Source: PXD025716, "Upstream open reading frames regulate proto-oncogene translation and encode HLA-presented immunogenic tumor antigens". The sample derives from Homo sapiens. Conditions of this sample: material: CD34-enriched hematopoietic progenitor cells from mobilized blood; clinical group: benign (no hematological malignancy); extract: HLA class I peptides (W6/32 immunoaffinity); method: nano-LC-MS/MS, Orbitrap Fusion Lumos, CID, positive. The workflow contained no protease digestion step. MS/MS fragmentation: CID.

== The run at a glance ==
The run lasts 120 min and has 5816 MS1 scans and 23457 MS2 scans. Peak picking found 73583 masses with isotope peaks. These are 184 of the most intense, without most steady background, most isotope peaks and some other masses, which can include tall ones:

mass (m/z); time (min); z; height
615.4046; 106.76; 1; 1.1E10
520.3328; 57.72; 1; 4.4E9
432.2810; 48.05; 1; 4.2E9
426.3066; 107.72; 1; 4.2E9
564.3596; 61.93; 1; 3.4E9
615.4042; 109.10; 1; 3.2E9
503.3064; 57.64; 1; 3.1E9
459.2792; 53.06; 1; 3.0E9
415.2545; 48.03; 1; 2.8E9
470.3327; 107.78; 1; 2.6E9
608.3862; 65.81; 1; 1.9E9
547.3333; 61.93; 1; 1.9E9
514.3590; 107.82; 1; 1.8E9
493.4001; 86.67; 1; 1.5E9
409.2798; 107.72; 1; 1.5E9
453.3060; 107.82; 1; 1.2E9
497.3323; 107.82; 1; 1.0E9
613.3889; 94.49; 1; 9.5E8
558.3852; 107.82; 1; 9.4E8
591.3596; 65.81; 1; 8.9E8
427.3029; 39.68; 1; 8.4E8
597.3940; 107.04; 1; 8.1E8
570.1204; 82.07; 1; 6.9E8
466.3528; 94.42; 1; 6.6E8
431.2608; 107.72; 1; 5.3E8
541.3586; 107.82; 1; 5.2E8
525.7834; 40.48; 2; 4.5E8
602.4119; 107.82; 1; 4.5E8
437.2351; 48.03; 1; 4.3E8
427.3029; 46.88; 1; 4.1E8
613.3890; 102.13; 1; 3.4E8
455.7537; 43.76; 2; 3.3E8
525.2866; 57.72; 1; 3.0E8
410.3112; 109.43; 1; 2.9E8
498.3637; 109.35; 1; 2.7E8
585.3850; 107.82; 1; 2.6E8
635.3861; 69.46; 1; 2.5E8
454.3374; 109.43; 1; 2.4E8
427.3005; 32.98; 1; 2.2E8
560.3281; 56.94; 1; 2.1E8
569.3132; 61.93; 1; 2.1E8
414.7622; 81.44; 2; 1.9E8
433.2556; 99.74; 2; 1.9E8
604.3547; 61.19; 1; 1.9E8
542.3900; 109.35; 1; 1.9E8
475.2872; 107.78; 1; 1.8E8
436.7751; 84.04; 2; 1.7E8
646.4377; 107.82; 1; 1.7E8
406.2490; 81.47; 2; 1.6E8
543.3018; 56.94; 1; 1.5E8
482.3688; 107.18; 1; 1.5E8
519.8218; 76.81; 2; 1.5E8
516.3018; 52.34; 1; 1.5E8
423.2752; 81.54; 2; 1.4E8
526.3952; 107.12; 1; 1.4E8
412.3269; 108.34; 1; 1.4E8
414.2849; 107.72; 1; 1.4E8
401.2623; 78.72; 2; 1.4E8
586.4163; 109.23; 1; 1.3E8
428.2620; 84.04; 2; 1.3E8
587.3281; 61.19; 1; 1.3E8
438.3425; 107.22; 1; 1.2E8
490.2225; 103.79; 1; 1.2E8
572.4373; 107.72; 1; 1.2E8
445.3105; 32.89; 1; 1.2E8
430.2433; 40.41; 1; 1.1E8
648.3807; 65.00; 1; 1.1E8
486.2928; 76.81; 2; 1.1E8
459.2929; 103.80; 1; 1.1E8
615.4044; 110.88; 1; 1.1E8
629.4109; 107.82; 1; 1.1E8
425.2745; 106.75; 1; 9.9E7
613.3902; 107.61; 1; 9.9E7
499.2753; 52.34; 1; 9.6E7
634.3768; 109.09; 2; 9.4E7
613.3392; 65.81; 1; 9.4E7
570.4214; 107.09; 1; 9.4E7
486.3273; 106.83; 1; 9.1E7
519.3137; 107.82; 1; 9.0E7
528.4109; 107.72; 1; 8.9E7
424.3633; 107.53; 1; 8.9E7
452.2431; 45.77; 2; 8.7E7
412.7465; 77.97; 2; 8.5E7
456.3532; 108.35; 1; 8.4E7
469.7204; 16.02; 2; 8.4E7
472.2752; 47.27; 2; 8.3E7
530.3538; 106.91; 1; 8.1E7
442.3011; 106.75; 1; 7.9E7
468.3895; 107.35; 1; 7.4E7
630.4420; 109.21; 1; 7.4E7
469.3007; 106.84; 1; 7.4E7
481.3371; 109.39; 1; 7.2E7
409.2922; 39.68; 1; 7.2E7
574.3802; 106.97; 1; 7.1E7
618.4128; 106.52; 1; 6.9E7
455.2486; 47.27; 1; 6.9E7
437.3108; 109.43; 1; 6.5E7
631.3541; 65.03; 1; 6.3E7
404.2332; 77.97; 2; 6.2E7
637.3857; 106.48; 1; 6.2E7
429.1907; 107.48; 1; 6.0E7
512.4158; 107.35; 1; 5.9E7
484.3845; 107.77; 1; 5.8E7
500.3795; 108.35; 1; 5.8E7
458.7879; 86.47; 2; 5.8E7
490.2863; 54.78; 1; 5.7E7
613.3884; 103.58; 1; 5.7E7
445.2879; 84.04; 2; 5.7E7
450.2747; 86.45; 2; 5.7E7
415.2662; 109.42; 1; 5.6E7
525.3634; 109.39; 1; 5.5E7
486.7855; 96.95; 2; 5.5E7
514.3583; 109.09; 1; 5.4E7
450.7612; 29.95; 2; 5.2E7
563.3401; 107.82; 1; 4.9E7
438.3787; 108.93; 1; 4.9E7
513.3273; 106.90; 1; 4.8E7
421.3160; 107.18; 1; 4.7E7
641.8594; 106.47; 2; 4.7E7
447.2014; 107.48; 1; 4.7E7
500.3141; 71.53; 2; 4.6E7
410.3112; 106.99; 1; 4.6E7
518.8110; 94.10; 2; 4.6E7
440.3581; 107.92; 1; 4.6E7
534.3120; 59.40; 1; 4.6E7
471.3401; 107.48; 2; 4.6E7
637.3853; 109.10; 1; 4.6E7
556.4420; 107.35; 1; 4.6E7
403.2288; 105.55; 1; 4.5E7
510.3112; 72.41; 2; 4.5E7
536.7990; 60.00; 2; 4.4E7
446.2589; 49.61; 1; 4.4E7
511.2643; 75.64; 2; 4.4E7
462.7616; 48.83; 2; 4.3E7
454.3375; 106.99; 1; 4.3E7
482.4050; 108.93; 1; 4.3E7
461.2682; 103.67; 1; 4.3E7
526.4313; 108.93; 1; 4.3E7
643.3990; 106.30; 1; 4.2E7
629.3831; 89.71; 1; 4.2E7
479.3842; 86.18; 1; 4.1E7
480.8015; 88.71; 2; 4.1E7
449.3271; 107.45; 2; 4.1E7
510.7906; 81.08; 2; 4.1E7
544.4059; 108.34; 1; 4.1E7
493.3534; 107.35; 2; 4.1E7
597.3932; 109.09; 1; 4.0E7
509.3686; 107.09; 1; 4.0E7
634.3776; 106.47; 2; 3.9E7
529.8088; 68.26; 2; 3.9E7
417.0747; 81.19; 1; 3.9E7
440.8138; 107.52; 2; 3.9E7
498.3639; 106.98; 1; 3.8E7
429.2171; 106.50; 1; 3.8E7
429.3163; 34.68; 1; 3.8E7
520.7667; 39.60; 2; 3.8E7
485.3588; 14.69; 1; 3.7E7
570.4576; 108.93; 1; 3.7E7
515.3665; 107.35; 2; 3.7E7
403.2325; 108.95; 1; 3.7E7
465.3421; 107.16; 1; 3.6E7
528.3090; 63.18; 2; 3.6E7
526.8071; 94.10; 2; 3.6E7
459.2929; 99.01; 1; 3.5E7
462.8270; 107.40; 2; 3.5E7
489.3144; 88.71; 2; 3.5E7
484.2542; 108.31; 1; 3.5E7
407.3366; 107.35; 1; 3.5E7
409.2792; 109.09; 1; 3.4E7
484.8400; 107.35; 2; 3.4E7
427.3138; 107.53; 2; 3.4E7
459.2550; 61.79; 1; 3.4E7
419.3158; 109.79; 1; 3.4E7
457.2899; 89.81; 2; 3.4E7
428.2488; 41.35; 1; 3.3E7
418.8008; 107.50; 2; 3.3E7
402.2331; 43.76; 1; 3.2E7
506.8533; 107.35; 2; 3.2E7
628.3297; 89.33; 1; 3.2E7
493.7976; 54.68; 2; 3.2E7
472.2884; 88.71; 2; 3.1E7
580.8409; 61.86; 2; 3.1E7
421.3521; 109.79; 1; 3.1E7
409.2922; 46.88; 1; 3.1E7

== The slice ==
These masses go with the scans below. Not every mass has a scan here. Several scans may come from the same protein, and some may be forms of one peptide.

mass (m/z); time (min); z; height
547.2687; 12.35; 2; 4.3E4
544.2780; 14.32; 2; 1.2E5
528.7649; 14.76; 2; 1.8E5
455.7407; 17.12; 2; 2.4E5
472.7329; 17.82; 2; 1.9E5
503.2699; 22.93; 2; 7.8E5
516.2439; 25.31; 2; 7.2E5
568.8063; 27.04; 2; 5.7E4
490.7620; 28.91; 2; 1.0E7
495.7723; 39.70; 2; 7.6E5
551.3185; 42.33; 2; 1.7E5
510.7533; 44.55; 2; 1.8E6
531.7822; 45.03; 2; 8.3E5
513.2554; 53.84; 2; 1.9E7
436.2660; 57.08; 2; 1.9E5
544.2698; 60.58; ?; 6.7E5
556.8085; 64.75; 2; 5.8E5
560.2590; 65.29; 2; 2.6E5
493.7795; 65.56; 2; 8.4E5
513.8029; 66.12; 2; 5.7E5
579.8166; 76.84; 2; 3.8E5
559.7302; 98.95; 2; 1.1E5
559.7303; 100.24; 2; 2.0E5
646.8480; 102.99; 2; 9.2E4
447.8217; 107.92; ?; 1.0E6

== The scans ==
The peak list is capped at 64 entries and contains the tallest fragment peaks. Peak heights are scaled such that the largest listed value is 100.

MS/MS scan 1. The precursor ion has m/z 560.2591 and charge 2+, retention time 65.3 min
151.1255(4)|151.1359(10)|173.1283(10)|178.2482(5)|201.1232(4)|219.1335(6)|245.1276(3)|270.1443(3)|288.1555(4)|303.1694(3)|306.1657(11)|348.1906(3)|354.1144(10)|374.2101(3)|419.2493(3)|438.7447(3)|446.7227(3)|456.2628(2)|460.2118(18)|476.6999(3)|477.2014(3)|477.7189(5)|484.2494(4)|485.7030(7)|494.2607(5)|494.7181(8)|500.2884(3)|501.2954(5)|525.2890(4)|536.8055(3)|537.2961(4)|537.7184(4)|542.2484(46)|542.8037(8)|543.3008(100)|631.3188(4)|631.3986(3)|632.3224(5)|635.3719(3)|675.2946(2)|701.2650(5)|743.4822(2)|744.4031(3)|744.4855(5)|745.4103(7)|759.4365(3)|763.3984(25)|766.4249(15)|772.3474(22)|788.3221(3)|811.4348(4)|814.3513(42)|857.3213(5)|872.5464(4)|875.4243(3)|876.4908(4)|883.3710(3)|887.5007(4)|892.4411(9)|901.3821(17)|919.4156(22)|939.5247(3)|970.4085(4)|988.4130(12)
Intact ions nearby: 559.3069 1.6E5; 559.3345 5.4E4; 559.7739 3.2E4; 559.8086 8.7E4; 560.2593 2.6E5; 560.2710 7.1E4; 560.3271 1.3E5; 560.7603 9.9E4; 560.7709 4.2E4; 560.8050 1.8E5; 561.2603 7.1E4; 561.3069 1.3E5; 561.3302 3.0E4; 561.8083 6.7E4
Sequences that fit:
1. FHDDWISSI (0.99)
Source protein: Ribosome biogenesis protein WDR12 (WDR12, Q9GZL7)
Annotated peaks:
  219.1335 y2
  306.1657 y3
  419.2493 y4
  701.2650 b5
  814.3513 b6
  901.3821 b7
  988.4130 b8
  201.1232 y2-H2O
  288.1555 y3-H2O
  477.7189 y8-H2O++
  883.3710 b7-H2O
  970.4085 b8-H2O
  485.7030 b8-H2O++
Probable co-eluting peptide: LLM(+15.99)IFSHQL (2+, m/z 559.31): b3 374.2101, y4 484.2494, y5 631.3188, y6 744.4031

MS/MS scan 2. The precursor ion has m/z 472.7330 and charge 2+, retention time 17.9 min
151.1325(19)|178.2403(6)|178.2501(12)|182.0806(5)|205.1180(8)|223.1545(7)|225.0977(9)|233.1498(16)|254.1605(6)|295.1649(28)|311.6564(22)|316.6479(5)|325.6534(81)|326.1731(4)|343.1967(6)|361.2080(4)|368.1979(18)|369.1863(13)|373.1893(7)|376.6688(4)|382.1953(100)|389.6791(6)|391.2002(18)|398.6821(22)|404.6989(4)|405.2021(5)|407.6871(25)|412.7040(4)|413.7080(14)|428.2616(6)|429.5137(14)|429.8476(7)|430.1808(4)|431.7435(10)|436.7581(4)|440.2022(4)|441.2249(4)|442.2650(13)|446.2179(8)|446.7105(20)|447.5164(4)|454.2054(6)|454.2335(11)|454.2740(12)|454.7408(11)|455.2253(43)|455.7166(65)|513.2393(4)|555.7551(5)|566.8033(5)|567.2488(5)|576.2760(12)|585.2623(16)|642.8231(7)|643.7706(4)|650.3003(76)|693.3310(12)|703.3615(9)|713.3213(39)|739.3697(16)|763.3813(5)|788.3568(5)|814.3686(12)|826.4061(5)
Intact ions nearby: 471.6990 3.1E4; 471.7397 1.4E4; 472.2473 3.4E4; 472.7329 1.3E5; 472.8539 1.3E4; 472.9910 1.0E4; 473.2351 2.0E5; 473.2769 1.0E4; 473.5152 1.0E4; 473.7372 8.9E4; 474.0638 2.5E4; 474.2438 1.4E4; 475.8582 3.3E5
Sequences that fit:
1. RPDSGHLY (0.99)
Source protein: Ribosomal protein S6 kinase alpha-1 (RPS6KA1, Q15418)
Annotated peaks:
  182.0806 y1
  295.1649 y2
  576.2760 y5
  788.3568 y7
  254.1605 b2
  369.1863 b3
  513.2393 b5
  650.3003 b6
  325.6534 b6++
  763.3813 b7
  382.1953 b7++
  316.6479 b6-H2O++
  373.1893 b7-H2O++

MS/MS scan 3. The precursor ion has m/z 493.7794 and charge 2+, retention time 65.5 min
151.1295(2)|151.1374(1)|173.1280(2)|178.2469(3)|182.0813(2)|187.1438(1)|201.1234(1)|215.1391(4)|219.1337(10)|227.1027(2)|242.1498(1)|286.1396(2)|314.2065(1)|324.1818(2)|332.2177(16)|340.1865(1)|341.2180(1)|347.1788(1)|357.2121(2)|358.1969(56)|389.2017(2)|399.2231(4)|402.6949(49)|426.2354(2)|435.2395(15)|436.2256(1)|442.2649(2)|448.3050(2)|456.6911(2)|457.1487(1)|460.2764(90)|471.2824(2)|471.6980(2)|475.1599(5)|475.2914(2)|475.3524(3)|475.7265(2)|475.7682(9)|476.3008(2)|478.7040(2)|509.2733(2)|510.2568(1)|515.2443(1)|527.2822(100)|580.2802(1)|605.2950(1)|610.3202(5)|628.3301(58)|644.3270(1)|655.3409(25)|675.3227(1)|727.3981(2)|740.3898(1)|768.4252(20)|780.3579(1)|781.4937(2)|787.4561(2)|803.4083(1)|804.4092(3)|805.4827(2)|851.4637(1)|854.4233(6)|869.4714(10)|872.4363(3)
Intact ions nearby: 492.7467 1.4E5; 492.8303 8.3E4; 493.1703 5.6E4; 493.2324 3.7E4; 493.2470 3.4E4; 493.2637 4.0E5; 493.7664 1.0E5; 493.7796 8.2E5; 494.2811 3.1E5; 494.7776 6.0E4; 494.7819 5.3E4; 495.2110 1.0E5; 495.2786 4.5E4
Sequences that fit:
1. LQDGLQITV (0.95)
Source protein: Galectin-9 (LGALS9, O00182)
Annotated peaks:
  219.1337 y2
  332.2177 y3
  460.2764 y4
  242.1498 b2
  527.2822 b5
  655.3409 b6
  768.4252 b7
  869.4714 b8
  201.1234 y2-H2O
  314.2065 y3-H2O
  442.2649 y4-H2O
  727.3981 y7-H2O
  509.2733 b5-H2O
  510.2568 b5-NH3
  851.4637 b8-H2O
  187.1438 IT-CO internal
  215.1391 IT internal
  286.1396 DGL internal
Probable co-eluting peptide: ALSQDIPEI (2+, m/z 493.26): y3 358.1969, y4 471.2824, b5 515.2443, b6 628.3301, b8 854.4233

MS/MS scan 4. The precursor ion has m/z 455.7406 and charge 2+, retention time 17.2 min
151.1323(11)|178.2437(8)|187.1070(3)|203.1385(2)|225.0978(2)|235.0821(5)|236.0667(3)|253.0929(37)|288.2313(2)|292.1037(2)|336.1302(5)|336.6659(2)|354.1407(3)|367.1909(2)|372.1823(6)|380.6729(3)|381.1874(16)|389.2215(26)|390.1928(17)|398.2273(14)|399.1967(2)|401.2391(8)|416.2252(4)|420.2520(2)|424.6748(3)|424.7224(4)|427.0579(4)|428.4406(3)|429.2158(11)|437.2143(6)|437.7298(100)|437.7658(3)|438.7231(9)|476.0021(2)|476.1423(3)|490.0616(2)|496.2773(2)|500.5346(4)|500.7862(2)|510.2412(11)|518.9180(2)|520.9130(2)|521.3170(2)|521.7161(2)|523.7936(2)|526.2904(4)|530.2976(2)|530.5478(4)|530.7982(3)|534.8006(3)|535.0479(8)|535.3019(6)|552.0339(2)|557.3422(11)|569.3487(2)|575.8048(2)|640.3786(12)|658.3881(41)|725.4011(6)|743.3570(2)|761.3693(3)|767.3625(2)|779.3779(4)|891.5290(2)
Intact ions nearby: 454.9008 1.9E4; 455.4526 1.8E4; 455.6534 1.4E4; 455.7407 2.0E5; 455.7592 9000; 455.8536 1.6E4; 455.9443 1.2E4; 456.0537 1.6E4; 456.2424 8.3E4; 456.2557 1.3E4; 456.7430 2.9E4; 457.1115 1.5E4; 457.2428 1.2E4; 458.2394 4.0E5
Sequences that fit:
1. DHTRPTAL (0.99)
Source protein: Lysine-specific demethylase 4B (KDM4B, O94953)
Annotated peaks:
  203.1385 y2
  401.2391 y4
  557.3422 y5
  658.3881 y6
  398.2273 y7++
  253.0929 b2
  354.1407 b3
  510.2412 b4
  779.3779 b7
  390.1928 b7++
  640.3786 y6-H2O
  389.2215 y7-H2O++
  235.0821 b2-H2O
  336.1302 b3-H2O
  761.3693 b7-H2O
  381.1874 b7-H2O++
  225.0978 a2

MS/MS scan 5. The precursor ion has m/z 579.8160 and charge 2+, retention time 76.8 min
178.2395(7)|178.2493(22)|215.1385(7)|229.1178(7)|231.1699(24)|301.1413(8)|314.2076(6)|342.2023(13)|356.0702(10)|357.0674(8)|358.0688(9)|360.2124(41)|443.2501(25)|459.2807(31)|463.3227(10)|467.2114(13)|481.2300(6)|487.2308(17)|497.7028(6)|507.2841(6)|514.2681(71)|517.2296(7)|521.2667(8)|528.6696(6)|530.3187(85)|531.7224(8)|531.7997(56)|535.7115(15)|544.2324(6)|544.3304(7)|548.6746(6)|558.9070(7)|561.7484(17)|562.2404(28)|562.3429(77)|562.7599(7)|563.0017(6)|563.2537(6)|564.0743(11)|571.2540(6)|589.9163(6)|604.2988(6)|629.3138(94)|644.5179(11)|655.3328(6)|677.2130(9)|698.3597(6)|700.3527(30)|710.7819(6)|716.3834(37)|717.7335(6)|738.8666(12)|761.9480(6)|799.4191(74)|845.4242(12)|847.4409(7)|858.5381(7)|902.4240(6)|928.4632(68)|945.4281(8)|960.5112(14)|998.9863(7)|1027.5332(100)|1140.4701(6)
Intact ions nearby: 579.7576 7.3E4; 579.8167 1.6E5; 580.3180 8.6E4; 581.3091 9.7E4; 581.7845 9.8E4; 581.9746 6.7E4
Sequences that fit:
1. SLLEGEAVEVI (0.99)
Source protein: Putative neutrophil cytosol factor 1B (NCF1B, A6NI72) (or a close relative)
Annotated peaks:
  231.1699 y2
  360.2124 y3
  459.2807 y4
  530.3187 y5
  716.3834 y7
  845.4242 y8
  314.2076 b3
  443.2501 b4
  629.3138 b6
  700.3527 b7
  799.4191 b8
  928.4632 b9
  1027.5332 b10
  342.2023 y3-H2O
  229.1178 VE internal

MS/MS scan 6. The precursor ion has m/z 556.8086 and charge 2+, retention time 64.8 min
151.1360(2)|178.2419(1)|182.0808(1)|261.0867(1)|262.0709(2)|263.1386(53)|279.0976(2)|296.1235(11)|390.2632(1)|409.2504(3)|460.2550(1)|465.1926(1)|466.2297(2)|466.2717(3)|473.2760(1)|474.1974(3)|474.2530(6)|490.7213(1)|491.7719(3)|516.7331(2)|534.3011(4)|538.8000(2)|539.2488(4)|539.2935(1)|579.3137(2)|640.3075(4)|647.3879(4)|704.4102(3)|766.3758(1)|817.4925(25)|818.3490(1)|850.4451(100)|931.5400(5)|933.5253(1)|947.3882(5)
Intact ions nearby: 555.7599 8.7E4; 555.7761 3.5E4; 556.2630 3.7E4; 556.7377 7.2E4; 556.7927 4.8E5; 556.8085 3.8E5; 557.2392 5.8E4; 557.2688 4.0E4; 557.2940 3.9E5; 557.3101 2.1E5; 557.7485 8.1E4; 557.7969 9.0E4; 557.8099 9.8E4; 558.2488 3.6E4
Sequences that fit:
1. HPLSVLGINY (0.99)
Source protein: EP300-interacting inhibitor of differentiation 2 (EID2, Q8N6I1)
Annotated peaks:
  182.0808 y1
  296.1235 y2
  466.2297 y4
  579.3137 y5
  534.3011 b5
  647.3879 b6
  704.4102 b7
  817.4925 b8
  409.2504 b8++
  931.5400 b9
  466.2717 b9++
  279.0976 y2-NH3

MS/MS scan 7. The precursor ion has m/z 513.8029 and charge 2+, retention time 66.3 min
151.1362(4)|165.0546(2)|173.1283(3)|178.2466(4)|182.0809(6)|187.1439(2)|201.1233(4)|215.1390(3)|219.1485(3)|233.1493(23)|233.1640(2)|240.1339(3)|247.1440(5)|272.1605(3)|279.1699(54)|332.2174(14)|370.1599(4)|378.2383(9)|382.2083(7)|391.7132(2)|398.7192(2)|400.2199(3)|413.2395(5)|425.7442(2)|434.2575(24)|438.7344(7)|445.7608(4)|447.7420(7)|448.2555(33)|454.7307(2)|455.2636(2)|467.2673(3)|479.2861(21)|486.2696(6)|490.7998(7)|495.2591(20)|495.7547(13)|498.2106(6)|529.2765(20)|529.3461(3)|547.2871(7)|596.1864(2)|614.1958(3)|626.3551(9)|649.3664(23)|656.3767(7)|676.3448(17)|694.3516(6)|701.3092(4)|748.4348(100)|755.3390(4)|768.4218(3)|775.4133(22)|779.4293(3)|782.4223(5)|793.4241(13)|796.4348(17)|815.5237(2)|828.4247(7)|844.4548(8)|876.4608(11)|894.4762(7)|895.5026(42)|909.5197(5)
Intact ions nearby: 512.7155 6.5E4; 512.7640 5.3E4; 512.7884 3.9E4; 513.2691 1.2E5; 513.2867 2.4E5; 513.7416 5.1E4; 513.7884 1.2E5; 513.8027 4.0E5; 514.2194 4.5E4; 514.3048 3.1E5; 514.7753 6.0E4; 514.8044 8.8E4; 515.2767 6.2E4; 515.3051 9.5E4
Sequences that fit:
1. TLIHPSFVL (0.80)
2. ILHDAVVFL (0.10)
The fragments do not clearly separate these candidates.
Source protein: Myeloblastin (PRTN3, P24158), if the peptide is right
Annotated peaks for the leading candidate:
  378.2383 y3
  215.1390 b2
  649.3664 b6
  796.4348 b7
  398.7192 b7++
  895.5026 b8
  448.2555 b8++
  187.1439 a2
Probable co-eluting peptide: EKAAFFVTL (2+, m/z 513.29): y2 233.1493, y3 332.2174, b4 400.2199, y4 479.2861, b5 547.2871, y5 626.3551, b6 694.3516, b7 793.4241, b8 894.4762

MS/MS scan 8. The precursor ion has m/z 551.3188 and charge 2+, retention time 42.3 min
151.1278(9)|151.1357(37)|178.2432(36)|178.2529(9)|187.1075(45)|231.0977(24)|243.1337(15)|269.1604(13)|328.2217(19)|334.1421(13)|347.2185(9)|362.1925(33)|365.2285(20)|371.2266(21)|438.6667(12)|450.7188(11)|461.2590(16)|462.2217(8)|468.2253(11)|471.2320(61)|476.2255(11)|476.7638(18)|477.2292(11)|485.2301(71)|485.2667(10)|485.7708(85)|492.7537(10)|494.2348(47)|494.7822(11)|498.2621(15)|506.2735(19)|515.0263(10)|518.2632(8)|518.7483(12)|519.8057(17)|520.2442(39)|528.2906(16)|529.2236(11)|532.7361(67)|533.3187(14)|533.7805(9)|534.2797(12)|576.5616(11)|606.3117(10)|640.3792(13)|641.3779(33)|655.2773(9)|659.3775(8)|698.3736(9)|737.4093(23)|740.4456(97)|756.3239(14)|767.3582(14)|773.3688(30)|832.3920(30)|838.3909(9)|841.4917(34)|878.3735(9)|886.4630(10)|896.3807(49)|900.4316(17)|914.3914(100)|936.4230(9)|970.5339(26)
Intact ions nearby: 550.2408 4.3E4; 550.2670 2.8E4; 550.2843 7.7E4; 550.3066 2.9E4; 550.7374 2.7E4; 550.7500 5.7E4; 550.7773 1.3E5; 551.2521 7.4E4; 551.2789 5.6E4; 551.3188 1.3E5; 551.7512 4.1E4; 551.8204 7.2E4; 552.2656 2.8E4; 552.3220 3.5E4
Sequences that fit:
1. KHVYLVTEL (0.99)
Source protein: Ribosomal protein S6 kinase alpha-1 (RPS6KA1, Q15418)
Annotated peaks:
  362.1925 y3
  461.2590 y4
  737.4093 y6
  365.2285 b3
  528.2906 b4
  641.3779 b5
  740.4456 b6
  841.4917 b7
  970.5339 b8
  485.7708 b8++
  243.1337 y2-H2O
  347.2185 b3-H2O
  476.7638 b8-H2O++

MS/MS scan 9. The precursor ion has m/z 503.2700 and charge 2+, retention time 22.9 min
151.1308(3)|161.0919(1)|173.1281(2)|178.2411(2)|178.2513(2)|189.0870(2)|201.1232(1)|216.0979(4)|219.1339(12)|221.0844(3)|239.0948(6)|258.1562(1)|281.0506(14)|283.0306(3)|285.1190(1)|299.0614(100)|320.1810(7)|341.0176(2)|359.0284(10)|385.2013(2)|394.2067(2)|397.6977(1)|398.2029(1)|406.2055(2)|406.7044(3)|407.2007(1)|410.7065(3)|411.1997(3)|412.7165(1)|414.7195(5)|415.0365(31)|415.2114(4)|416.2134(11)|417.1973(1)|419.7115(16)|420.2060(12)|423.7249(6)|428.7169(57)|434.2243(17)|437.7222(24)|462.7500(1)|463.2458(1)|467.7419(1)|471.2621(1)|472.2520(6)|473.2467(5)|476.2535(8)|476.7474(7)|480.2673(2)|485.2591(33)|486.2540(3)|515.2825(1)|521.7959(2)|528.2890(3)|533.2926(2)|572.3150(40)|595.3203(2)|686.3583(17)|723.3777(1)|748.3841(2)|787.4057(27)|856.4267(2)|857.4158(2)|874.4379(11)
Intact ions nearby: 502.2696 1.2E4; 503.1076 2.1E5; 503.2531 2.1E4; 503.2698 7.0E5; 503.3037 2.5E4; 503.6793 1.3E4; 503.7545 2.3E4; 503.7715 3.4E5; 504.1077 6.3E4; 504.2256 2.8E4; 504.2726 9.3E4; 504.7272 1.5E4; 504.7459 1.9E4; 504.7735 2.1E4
Sequences that fit:
1. TRNTVNTSL (0.99)
Source protein: Coiled-coil domain-containing protein 66 (CCDC66, A2RUB6)
Annotated peaks:
  219.1339 y2
  320.1810 y3
  434.2243 y4
  533.2926 y5
  748.3841 y7
  258.1562 b2
  473.2467 b4
  572.3150 b5
  686.3583 b6
  787.4057 b7
  394.2067 b7++
  874.4379 b8
  437.7222 b8++
  201.1232 y2-H2O
  416.2134 y4-H2O
  417.1973 y4-NH3
  515.2825 y5-H2O
  385.2013 b7-H2O++
  856.4267 b8-H2O
  857.4158 b8-NH3
  428.7169 b8-H2O++
  161.0919 TS-CO internal
  189.0870 TS internal
  216.0979 NT internal

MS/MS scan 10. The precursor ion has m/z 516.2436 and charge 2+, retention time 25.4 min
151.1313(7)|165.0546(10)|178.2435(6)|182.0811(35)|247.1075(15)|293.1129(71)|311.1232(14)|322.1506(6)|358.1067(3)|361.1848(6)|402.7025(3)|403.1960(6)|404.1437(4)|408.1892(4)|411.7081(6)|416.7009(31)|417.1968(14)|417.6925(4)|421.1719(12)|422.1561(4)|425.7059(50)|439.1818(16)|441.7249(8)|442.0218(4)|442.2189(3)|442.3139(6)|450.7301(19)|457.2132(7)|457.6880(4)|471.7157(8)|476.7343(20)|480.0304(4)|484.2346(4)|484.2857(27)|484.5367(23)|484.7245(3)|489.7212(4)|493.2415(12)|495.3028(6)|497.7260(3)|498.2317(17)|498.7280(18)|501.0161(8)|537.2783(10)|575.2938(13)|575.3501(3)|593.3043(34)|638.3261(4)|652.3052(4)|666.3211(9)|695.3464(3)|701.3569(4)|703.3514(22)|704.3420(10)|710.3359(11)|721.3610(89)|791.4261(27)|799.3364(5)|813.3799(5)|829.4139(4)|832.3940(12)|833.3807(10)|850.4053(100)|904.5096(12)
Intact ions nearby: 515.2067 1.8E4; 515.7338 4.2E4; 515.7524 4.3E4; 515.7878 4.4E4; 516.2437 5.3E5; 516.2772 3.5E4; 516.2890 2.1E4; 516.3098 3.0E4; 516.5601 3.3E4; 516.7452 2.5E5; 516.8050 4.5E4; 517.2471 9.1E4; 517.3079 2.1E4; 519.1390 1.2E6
Sequences that fit:
1. SPHTGIQEY (0.99)
Source protein: Carboxypeptidase Q (CPQ, Q9Y646)
Annotated peaks:
  182.0811 y1
  311.1232 y2
  439.1818 y3
  710.3359 y6
  322.1506 b3
  593.3043 b6
  721.3610 b7
  361.1848 b7++
  850.4053 b8
  425.7059 b8++
  293.1129 y2-H2O
  421.1719 y3-H2O
  422.1561 y3-NH3
  575.2938 b6-H2O
  703.3514 b7-H2O
  704.3420 b7-NH3
  832.3940 b8-H2O
  833.3807 b8-NH3
  416.7009 b8-H2O++
  417.1968 b8-NH3++

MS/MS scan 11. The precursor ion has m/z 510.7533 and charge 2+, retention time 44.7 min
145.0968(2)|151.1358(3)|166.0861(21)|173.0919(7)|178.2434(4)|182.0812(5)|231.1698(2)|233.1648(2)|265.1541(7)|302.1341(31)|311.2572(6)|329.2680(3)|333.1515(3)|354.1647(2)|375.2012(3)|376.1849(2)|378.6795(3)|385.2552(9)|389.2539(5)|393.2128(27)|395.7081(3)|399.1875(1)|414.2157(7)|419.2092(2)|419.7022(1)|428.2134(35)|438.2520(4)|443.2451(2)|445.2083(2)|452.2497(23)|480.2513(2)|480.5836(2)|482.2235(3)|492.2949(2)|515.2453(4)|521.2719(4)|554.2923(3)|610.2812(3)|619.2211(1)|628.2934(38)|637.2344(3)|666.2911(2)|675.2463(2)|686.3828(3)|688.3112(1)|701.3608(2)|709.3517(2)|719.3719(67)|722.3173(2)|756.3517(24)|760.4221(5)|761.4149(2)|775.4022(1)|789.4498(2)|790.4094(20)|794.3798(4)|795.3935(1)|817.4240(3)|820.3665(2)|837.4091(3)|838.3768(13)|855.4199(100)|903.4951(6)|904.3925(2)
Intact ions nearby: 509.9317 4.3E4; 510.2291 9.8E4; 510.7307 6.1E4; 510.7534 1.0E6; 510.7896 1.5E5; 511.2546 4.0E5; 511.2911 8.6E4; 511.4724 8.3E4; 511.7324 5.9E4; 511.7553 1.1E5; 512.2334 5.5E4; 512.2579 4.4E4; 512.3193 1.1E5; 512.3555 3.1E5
Sequences that fit:
1. TAEPTQQVF (0.99)
Source protein: Serine protease 57 (PRSS57, Q6UWY2)
Annotated peaks:
  166.0861 y1
  265.1541 y2
  393.2128 y3
  521.2719 y4
  719.3719 y6
  173.0919 b2
  302.1341 b3
  399.1875 b4
  628.2934 b6
  756.3517 b7
  855.4199 b8
  375.2012 y3-H2O
  376.1849 y3-NH3
  701.3608 y6-H2O
  482.2235 b5-H2O
  610.2812 b6-H2O
  837.4091 b8-H2O
  145.0968 a2
  554.2923 PTQQV internal
Probable co-eluting peptide: FLKSGDAAIV (2+, m/z 510.79): y2 231.1698, b3 389.2539, y8 760.4221, b8 790.4094, b9 903.4951

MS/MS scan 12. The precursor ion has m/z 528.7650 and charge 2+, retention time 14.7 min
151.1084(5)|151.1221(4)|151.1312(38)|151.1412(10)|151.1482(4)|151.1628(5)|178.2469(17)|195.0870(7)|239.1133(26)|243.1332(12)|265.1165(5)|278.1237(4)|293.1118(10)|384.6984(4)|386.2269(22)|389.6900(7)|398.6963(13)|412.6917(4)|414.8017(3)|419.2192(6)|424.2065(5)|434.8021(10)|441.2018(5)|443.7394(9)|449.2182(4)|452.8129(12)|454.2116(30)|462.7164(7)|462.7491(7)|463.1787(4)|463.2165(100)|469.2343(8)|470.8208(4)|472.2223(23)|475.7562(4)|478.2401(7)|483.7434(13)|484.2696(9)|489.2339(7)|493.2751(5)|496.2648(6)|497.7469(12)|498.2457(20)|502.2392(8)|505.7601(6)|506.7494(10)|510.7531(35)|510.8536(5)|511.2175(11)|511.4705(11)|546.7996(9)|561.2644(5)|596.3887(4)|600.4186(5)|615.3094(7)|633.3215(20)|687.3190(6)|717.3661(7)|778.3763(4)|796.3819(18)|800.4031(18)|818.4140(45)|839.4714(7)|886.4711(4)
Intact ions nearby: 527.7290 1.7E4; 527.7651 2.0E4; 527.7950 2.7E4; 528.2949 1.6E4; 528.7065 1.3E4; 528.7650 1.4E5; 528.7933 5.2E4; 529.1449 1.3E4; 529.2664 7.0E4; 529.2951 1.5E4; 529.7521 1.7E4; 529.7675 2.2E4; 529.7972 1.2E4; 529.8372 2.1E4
Sequences that fit:
1. THTRHYEL (0.99)
Source protein: Septin-6 (SEPTIN6, Q14141) (or a close relative)
Annotated peaks:
  424.2065 y3
  561.2644 y4
  717.3661 y5
  818.4140 y6
  478.2401 y7++
  239.1133 b2
  496.2648 b4
  633.3215 b5
  796.3819 b6
  398.6963 b6++
  463.2165 b7++
  243.1332 y2-H2O
  800.4031 y6-H2O
  469.2343 y7-H2O++
  615.3094 b5-H2O
  778.3763 b6-H2O
  389.6900 b6-H2O++
  454.2116 b7-H2O++
  265.1165 YE-CO internal
  293.1118 YE internal

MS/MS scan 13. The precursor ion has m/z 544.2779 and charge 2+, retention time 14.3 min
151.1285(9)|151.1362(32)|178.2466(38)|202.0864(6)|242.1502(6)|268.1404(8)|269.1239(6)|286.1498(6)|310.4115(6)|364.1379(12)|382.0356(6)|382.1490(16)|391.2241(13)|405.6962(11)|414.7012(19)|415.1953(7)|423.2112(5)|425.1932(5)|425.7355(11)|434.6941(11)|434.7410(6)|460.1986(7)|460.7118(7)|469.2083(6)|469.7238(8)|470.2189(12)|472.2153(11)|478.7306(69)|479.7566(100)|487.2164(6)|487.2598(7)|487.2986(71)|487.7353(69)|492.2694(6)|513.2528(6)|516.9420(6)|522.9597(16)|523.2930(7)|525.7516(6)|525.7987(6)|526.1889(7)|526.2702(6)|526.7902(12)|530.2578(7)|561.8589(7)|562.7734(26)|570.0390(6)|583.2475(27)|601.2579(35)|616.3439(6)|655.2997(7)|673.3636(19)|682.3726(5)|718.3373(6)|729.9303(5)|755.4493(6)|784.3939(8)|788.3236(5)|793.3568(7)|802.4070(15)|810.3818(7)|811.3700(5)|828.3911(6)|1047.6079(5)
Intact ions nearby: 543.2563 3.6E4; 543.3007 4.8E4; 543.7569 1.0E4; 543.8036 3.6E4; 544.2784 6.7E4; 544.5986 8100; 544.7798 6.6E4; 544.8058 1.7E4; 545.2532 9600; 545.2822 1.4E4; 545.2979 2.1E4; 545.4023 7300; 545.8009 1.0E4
Sequences that fit:
1. EREGEARQL (0.99)
Source protein: Rho guanine nucleotide exchange factor 18 (ARHGEF18, Q6ZSZ5)
Annotated peaks:
  487.2986 y4
  616.3439 y5
  673.3636 y6
  802.4070 y7
  479.7566 y8++
  286.1498 b2
  415.1953 b3
  472.2153 b4
  601.2579 b5
  828.3911 b7
  414.7012 b7++
  478.7306 b8++
  242.1502 y2-H2O
  784.3939 y7-H2O
  268.1404 b2-H2O
  269.1239 b2-NH3
  583.2475 b5-H2O
  810.3818 b7-H2O
  811.3700 b7-NH3
  405.6962 b7-H2O++
  469.7238 b8-H2O++
  470.2189 b8-NH3++

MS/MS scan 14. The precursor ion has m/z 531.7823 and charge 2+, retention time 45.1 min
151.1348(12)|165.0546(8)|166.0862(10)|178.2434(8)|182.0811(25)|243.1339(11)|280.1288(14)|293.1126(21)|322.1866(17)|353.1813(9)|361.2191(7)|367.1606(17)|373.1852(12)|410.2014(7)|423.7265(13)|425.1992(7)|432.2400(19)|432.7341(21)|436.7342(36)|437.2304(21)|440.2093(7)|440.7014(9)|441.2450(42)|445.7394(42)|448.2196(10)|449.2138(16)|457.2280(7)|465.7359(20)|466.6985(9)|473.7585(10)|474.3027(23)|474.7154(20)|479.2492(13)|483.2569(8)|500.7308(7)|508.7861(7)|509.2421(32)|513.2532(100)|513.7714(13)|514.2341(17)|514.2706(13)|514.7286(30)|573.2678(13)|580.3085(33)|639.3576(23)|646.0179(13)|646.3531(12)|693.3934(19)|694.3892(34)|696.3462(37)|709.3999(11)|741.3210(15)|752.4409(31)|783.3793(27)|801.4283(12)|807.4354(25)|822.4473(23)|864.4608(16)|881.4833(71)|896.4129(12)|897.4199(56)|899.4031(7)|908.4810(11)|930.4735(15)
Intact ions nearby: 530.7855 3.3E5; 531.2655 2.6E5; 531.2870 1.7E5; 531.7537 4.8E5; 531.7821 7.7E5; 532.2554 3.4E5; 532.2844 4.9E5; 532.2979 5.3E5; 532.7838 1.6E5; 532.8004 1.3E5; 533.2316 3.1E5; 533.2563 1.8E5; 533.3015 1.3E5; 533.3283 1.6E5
Sequences that fit:
1. GPTNLRIEY (0.99)
Source protein: Suppressor of cytokine signaling 2 (SOCS2, O14508)
Annotated peaks:
  182.0811 y1
  580.3085 y4
  693.3934 y5
  807.4354 y6
  908.4810 y7
  483.2569 b5
  639.3576 b6
  752.4409 b7
  881.4833 b8
  441.2450 b8++
  293.1126 y2-H2O
  445.7394 y7-H2O++
  864.4608 b8-NH3
  432.2400 b8-H2O++
  432.7341 b8-NH3++
Probable co-eluting peptide: AHIPNYSNF (2+, m/z 531.75): y1 166.0862, y2 280.1288, b3 322.1866, y3 367.1606, b6 696.3462, y6 741.3210, b7 783.3793, b8 897.4199

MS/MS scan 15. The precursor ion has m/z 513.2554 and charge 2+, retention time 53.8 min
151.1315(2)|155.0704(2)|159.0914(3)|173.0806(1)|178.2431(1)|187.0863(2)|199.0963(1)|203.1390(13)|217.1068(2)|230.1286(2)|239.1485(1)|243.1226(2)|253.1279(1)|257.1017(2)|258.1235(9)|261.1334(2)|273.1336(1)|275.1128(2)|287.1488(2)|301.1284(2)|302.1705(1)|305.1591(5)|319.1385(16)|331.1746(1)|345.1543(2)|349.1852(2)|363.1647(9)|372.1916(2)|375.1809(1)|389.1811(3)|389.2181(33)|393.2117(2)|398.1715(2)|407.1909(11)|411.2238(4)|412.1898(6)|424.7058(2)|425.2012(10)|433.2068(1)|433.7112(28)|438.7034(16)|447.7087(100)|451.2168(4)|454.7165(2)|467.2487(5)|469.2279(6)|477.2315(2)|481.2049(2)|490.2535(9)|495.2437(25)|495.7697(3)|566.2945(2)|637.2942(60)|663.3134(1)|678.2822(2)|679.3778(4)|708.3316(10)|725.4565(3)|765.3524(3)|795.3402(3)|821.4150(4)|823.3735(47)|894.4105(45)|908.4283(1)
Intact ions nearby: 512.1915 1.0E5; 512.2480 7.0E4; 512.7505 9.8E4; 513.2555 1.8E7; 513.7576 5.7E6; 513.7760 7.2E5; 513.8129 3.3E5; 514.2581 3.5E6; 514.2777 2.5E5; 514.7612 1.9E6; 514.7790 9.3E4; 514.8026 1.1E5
Sequences that fit:
1. VHDEGVWAL (0.99)
Source protein: WD repeat-containing protein 48 (WDR48, Q8TAF3)
Annotated peaks:
  203.1390 y2
  389.2181 y3
  481.2049 b4
  637.2942 b6
  823.3735 b7
  412.1898 b7++
  894.4105 b8
  447.7087 b8++
  908.4283 y8-H2O
  454.7165 y8-H2O++
  438.7034 b8-H2O++
  230.1286 WA-CO internal
  258.1235 WA internal
  159.0914 imm. W

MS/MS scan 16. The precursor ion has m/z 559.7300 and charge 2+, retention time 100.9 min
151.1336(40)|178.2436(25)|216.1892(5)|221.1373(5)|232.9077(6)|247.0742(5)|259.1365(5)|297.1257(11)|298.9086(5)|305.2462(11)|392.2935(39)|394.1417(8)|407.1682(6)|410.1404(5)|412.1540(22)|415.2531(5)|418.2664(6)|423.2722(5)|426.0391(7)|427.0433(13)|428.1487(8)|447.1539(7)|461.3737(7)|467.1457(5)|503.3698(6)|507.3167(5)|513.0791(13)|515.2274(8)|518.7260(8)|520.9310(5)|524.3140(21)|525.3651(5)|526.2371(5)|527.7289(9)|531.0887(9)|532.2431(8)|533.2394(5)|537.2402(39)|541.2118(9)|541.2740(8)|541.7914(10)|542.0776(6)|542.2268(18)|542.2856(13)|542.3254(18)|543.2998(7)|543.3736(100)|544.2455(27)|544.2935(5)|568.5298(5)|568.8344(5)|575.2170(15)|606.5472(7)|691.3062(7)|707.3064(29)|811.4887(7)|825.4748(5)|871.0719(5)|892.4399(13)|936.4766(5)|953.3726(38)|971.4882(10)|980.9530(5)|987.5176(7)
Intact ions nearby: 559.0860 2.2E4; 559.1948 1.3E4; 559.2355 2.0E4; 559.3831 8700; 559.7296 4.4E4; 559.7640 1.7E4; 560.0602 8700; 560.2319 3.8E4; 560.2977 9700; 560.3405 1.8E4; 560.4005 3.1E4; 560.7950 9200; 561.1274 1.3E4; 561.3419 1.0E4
Sequences that fit:
1. SPM(+15.99)DIFDMF (0.95)
Source protein: DnaJ homolog subfamily A member 1 (DNAJA1, P31689) (or a close relative)
Annotated peaks:
  297.1257 y2
  412.1540 y3
  447.1539 b4
  707.3064 b6
  953.3726 b8
  394.1417 y3-H2O
  541.2118 y4-H2O
  542.2268 b5-H2O
  527.7289 p-CH4SO++

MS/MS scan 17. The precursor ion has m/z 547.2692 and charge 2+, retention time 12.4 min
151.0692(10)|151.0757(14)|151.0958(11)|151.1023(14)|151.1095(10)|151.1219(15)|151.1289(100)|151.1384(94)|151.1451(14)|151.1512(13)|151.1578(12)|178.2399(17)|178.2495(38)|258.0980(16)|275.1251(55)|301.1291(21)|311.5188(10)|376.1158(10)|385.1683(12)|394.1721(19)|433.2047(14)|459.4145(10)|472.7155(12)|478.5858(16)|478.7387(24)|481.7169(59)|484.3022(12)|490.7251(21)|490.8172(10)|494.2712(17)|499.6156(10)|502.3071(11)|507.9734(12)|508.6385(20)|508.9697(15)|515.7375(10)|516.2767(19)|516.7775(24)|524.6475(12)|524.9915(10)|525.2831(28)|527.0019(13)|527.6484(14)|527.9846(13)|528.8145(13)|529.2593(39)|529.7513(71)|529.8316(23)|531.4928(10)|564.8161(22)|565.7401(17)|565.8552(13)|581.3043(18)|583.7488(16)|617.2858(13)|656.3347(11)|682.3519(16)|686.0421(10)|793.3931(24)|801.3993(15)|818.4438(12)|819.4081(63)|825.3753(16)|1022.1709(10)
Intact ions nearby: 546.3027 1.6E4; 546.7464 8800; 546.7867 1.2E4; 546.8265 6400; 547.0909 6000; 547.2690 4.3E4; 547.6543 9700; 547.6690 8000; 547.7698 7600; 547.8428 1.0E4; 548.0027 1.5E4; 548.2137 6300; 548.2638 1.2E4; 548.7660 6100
Sequences that fit:
1. HHHTSPQHL (0.99)
Source protein: Serine/threonine-protein kinase SIK3 (SIK3, Q9Y2K2)
Annotated peaks:
  494.2712 y4
  581.3043 y5
  682.3519 y6
  819.4081 y7
  478.7387 y8++
  275.1251 b2
  825.3753 b7
  481.7169 b8++
  801.3993 y7-H2O
  394.1721 b3-H2O
  472.7155 b8-H2O++

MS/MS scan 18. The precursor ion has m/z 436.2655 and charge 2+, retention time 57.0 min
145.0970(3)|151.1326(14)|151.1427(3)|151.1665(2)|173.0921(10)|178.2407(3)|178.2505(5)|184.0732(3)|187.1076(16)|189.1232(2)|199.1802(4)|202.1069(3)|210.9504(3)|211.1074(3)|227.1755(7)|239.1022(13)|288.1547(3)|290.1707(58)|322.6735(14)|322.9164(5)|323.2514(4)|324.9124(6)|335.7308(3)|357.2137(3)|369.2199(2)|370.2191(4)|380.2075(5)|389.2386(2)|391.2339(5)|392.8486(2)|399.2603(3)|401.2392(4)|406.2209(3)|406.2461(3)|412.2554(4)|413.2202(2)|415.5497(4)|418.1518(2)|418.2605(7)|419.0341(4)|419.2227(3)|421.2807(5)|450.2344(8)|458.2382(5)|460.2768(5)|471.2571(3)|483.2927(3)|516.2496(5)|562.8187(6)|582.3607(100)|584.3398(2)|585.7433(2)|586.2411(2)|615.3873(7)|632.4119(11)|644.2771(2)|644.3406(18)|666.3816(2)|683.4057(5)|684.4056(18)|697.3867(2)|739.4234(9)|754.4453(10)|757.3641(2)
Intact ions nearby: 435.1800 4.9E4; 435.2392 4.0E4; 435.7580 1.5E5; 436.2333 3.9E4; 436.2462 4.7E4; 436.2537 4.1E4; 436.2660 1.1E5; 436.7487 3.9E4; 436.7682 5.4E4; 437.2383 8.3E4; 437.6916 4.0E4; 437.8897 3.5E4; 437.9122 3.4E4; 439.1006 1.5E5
Sequences that fit:
1. AVLQAVTAV (0.99)
Source protein: Polypyrimidine tract-binding protein 2 (PTBP2, Q9UKA9)
Annotated peaks:
  189.1232 y2
  290.1707 y3
  389.2386 y4
  460.2768 y5
  412.2554 b4
  483.2927 b5
  582.3607 b6
  683.4057 b7
  754.4453 b8
  666.3816 b7-NH3
  145.0970 TA-CO internal
  173.0921 TA internal

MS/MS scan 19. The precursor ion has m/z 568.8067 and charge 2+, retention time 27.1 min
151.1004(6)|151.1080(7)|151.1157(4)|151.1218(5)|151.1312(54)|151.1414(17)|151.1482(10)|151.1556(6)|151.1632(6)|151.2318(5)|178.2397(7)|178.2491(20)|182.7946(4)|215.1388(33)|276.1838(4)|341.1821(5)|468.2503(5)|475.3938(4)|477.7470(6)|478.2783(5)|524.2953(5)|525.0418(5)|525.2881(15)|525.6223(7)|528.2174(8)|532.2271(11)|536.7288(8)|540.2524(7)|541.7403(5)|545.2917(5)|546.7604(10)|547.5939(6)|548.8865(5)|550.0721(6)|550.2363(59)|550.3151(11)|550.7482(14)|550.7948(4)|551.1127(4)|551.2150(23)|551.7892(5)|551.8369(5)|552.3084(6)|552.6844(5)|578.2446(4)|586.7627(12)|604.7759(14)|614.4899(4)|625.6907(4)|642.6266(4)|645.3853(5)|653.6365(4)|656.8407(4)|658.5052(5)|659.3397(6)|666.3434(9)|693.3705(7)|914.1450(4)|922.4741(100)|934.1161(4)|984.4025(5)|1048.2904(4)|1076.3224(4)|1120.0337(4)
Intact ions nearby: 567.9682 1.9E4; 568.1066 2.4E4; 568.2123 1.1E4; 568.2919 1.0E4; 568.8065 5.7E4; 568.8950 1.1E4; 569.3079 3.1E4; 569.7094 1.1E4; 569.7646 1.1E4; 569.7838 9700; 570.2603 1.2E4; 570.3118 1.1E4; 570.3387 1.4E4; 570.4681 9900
Sequences that fit: no confident match

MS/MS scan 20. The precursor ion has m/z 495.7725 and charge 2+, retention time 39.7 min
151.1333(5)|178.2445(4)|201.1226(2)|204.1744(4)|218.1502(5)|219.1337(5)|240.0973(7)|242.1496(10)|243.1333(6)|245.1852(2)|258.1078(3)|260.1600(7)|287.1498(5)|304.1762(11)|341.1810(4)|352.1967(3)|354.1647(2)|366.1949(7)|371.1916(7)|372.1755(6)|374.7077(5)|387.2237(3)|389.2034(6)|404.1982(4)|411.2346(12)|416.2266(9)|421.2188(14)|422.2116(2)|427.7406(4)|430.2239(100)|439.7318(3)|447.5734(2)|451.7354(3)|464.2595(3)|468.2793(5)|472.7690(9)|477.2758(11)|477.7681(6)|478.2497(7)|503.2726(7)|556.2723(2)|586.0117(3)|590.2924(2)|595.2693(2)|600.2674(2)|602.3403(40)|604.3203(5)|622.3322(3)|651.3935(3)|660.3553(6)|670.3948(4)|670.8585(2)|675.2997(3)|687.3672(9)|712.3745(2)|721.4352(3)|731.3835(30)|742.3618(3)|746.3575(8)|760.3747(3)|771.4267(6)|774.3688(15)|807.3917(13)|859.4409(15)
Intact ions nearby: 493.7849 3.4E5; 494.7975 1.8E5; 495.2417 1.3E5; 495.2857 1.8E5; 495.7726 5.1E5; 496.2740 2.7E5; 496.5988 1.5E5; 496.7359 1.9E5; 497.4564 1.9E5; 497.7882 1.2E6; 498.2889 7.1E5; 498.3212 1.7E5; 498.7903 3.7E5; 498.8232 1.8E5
Sequences that fit:
1. FRAGAVEQL (0.99)
Source protein: Signal recognition particle receptor subunit alpha (SRPRA, P08240)
Annotated peaks:
  260.1600 y2
  389.2034 y3
  687.3672 y7
  304.1762 b2
  503.2726 b5
  602.3403 b6
  731.3835 b7
  366.1949 b7++
  859.4409 b8
  430.2239 b8++
  242.1496 y2-H2O
  243.1333 y2-NH3
  371.1916 y3-H2O
  372.1755 y3-NH3
  287.1498 b2-NH3
  421.2188 b8-H2O++
  240.0973 EQ-H2O internal
  258.1078 EQ internal

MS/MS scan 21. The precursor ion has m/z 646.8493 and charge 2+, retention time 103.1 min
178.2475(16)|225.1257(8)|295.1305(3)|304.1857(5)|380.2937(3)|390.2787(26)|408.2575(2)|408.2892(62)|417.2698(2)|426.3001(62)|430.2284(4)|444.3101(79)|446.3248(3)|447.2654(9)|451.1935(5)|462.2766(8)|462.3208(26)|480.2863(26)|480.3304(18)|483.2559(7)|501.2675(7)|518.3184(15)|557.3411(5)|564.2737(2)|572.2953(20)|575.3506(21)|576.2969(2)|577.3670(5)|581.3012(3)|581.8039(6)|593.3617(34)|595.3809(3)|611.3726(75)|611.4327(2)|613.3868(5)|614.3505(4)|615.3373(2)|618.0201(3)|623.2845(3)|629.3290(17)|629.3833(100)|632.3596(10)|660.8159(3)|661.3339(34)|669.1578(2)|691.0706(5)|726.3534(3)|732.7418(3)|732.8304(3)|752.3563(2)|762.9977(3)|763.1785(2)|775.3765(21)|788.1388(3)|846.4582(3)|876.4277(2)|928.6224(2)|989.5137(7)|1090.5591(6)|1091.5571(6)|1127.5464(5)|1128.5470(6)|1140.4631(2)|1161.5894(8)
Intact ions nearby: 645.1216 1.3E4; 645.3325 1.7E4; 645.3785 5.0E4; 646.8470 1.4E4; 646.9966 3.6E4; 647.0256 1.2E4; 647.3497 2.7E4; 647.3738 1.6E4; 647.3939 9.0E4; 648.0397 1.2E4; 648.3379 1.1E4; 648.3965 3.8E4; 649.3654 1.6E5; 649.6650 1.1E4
Sequences that fit:
1. FLWDVNTLTAL (0.90)
Source protein: WD repeat-containing protein 48 (WDR48, Q8TAF3)
Annotated peaks:
  304.1857 y3
  417.2698 y4
  518.3184 y5
  632.3596 y6
  846.4582 y8
  661.3339 b5
  775.3765 b6
  876.4277 b7
  989.5137 b8
  1090.5591 b9
  1161.5894 b10
  614.3505 y6-H2O
  615.3373 y6-NH3
  1091.5571 b9 M+1

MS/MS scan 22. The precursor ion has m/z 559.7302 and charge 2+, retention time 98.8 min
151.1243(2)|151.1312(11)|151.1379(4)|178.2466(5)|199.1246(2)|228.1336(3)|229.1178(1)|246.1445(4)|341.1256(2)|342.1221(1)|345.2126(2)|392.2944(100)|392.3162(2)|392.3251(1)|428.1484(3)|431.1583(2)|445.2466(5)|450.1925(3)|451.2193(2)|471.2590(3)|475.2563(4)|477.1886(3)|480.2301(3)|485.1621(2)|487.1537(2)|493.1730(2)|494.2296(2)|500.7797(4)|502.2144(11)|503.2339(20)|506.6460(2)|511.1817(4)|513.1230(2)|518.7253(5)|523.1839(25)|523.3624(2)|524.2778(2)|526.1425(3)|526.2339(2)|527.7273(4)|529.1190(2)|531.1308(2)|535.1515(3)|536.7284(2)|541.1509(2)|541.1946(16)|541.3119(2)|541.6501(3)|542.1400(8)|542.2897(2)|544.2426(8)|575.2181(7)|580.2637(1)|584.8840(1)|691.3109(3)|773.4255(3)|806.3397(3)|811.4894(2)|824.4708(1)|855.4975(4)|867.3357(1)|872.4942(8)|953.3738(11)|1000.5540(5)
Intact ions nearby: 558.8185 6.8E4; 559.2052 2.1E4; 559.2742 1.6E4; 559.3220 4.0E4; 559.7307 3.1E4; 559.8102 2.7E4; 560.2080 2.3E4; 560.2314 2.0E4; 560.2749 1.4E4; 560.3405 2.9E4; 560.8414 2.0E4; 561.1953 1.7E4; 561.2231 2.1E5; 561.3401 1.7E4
Sequences that fit:
1. SPMDIFDM(+15.99)F (0.90)
Source protein: DnaJ homolog subfamily A member 1 (DNAJA1, P31689) (or a close relative)
Annotated peaks:
  428.1484 y3
  575.2181 y4
  431.1583 b4
  544.2426 b5
  691.3109 b6
  806.3397 b7
  953.3738 b8
  526.2339 b5-H2O
  527.7273 p-CH4SO++

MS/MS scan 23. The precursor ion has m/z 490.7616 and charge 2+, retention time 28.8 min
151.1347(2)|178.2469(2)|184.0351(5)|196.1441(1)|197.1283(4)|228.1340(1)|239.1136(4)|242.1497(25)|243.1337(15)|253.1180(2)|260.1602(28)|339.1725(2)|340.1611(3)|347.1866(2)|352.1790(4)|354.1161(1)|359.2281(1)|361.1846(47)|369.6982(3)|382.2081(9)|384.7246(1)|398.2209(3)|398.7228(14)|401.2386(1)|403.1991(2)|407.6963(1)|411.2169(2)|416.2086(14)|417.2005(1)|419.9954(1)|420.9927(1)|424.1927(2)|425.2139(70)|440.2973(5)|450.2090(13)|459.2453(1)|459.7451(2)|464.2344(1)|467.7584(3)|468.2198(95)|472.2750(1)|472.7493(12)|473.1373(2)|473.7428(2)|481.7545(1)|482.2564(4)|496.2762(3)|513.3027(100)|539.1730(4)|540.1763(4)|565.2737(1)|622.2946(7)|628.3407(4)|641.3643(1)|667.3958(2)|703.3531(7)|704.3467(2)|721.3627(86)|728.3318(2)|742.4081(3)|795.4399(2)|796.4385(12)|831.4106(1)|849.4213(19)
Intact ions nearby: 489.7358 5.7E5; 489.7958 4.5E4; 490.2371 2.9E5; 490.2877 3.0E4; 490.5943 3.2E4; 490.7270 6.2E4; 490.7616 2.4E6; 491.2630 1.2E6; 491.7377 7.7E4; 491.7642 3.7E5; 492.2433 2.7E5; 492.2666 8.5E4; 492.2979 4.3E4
Sequences that fit:
1. THTQPGVQL (0.99)
Source protein: Septin-6 (SEPTIN6, Q14141)
Annotated peaks:
  260.1602 y2
  359.2281 y3
  513.3027 y5
  641.3643 y6
  742.4081 y7
  239.1136 b2
  340.1611 b3
  468.2198 b4
  565.2737 b5
  622.2946 b6
  721.3627 b7
  361.1846 b7++
  849.4213 b8
  425.2139 b8++
  242.1497 y2-H2O
  243.1337 y2-NH3
  496.2762 y5-NH3
  450.2090 b4-H2O
  703.3531 b7-H2O
  352.1790 b7-H2O++
  831.4106 b8-H2O
  416.2086 b8-H2O++
  481.7545 p-H2O++
  228.1340 VQ internal
  382.2081 QPGV internal

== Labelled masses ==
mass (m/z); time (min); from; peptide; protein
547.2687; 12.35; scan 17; HHHTSPQHL; SIK3
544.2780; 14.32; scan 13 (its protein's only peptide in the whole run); EREGEARQL; ARHGEF18 (rests on one peptide)
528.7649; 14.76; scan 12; THTRHYEL; SEPTIN6 (or a close relative)
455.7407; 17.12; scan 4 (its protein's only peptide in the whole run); DHTRPTAL; KDM4B (rests on one peptide)
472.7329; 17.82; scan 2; RPDSGHLY; RPS6KA1
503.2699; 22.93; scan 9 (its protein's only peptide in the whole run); TRNTVNTSL; CCDC66 (rests on one peptide)
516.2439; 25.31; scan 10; SPHTGIQEY; CPQ
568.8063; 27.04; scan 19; unlabelled; -
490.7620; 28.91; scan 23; THTQPGVQL; SEPTIN6
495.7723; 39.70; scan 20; FRAGAVEQL; SRPRA
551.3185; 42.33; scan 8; KHVYLVTEL; RPS6KA1
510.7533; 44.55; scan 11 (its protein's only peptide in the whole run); TAEPTQQVF; PRSS57 (rests on one peptide)
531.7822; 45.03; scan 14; GPTNLRIEY; SOCS2
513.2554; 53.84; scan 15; VHDEGVWAL; WDR48
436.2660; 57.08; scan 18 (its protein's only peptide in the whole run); AVLQAVTAV; PTBP2 (rests on one peptide)
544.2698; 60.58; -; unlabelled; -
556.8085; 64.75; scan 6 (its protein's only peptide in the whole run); HPLSVLGINY; EID2 (rests on one peptide)
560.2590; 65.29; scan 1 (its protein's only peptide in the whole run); FHDDWISSI; WDR12 (rests on one peptide)
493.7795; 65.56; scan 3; LQDGLQITV; LGALS9
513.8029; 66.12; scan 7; TLIHPSFVL (uncertain); PRTN3, if the peptide is right
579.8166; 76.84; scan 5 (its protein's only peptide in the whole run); SLLEGEAVEVI; NCF1B (or a close relative) (rests on one peptide)
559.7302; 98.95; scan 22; SPMDIFDM(+15.99)F; DNAJA1 (or a close relative)
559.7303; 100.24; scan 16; SPM(+15.99)DIFDMF; DNAJA1 (or a close relative)
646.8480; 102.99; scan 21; FLWDVNTLTAL; WDR48
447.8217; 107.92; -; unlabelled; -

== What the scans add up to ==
- Scans 2 and 8: 2 peptides of Ribosomal protein S6 kinase alpha-1 (RPS6KA1, Q15418). These scans cover residues 84-91 and 483-491 of its 735 residues.
- Scans 12 and 23: 2 peptides of Septin-6 (SEPTIN6, Q14141). These scans cover residues 73-81 and 290-297 of its 434 residues. 1 of the peptides could also come from a close relative.
- Scans 15 and 21: 2 peptides of WD repeat-containing protein 48 (WDR48, Q8TAF3). These scans cover residues 142-152 and 250-258 of its 677 residues.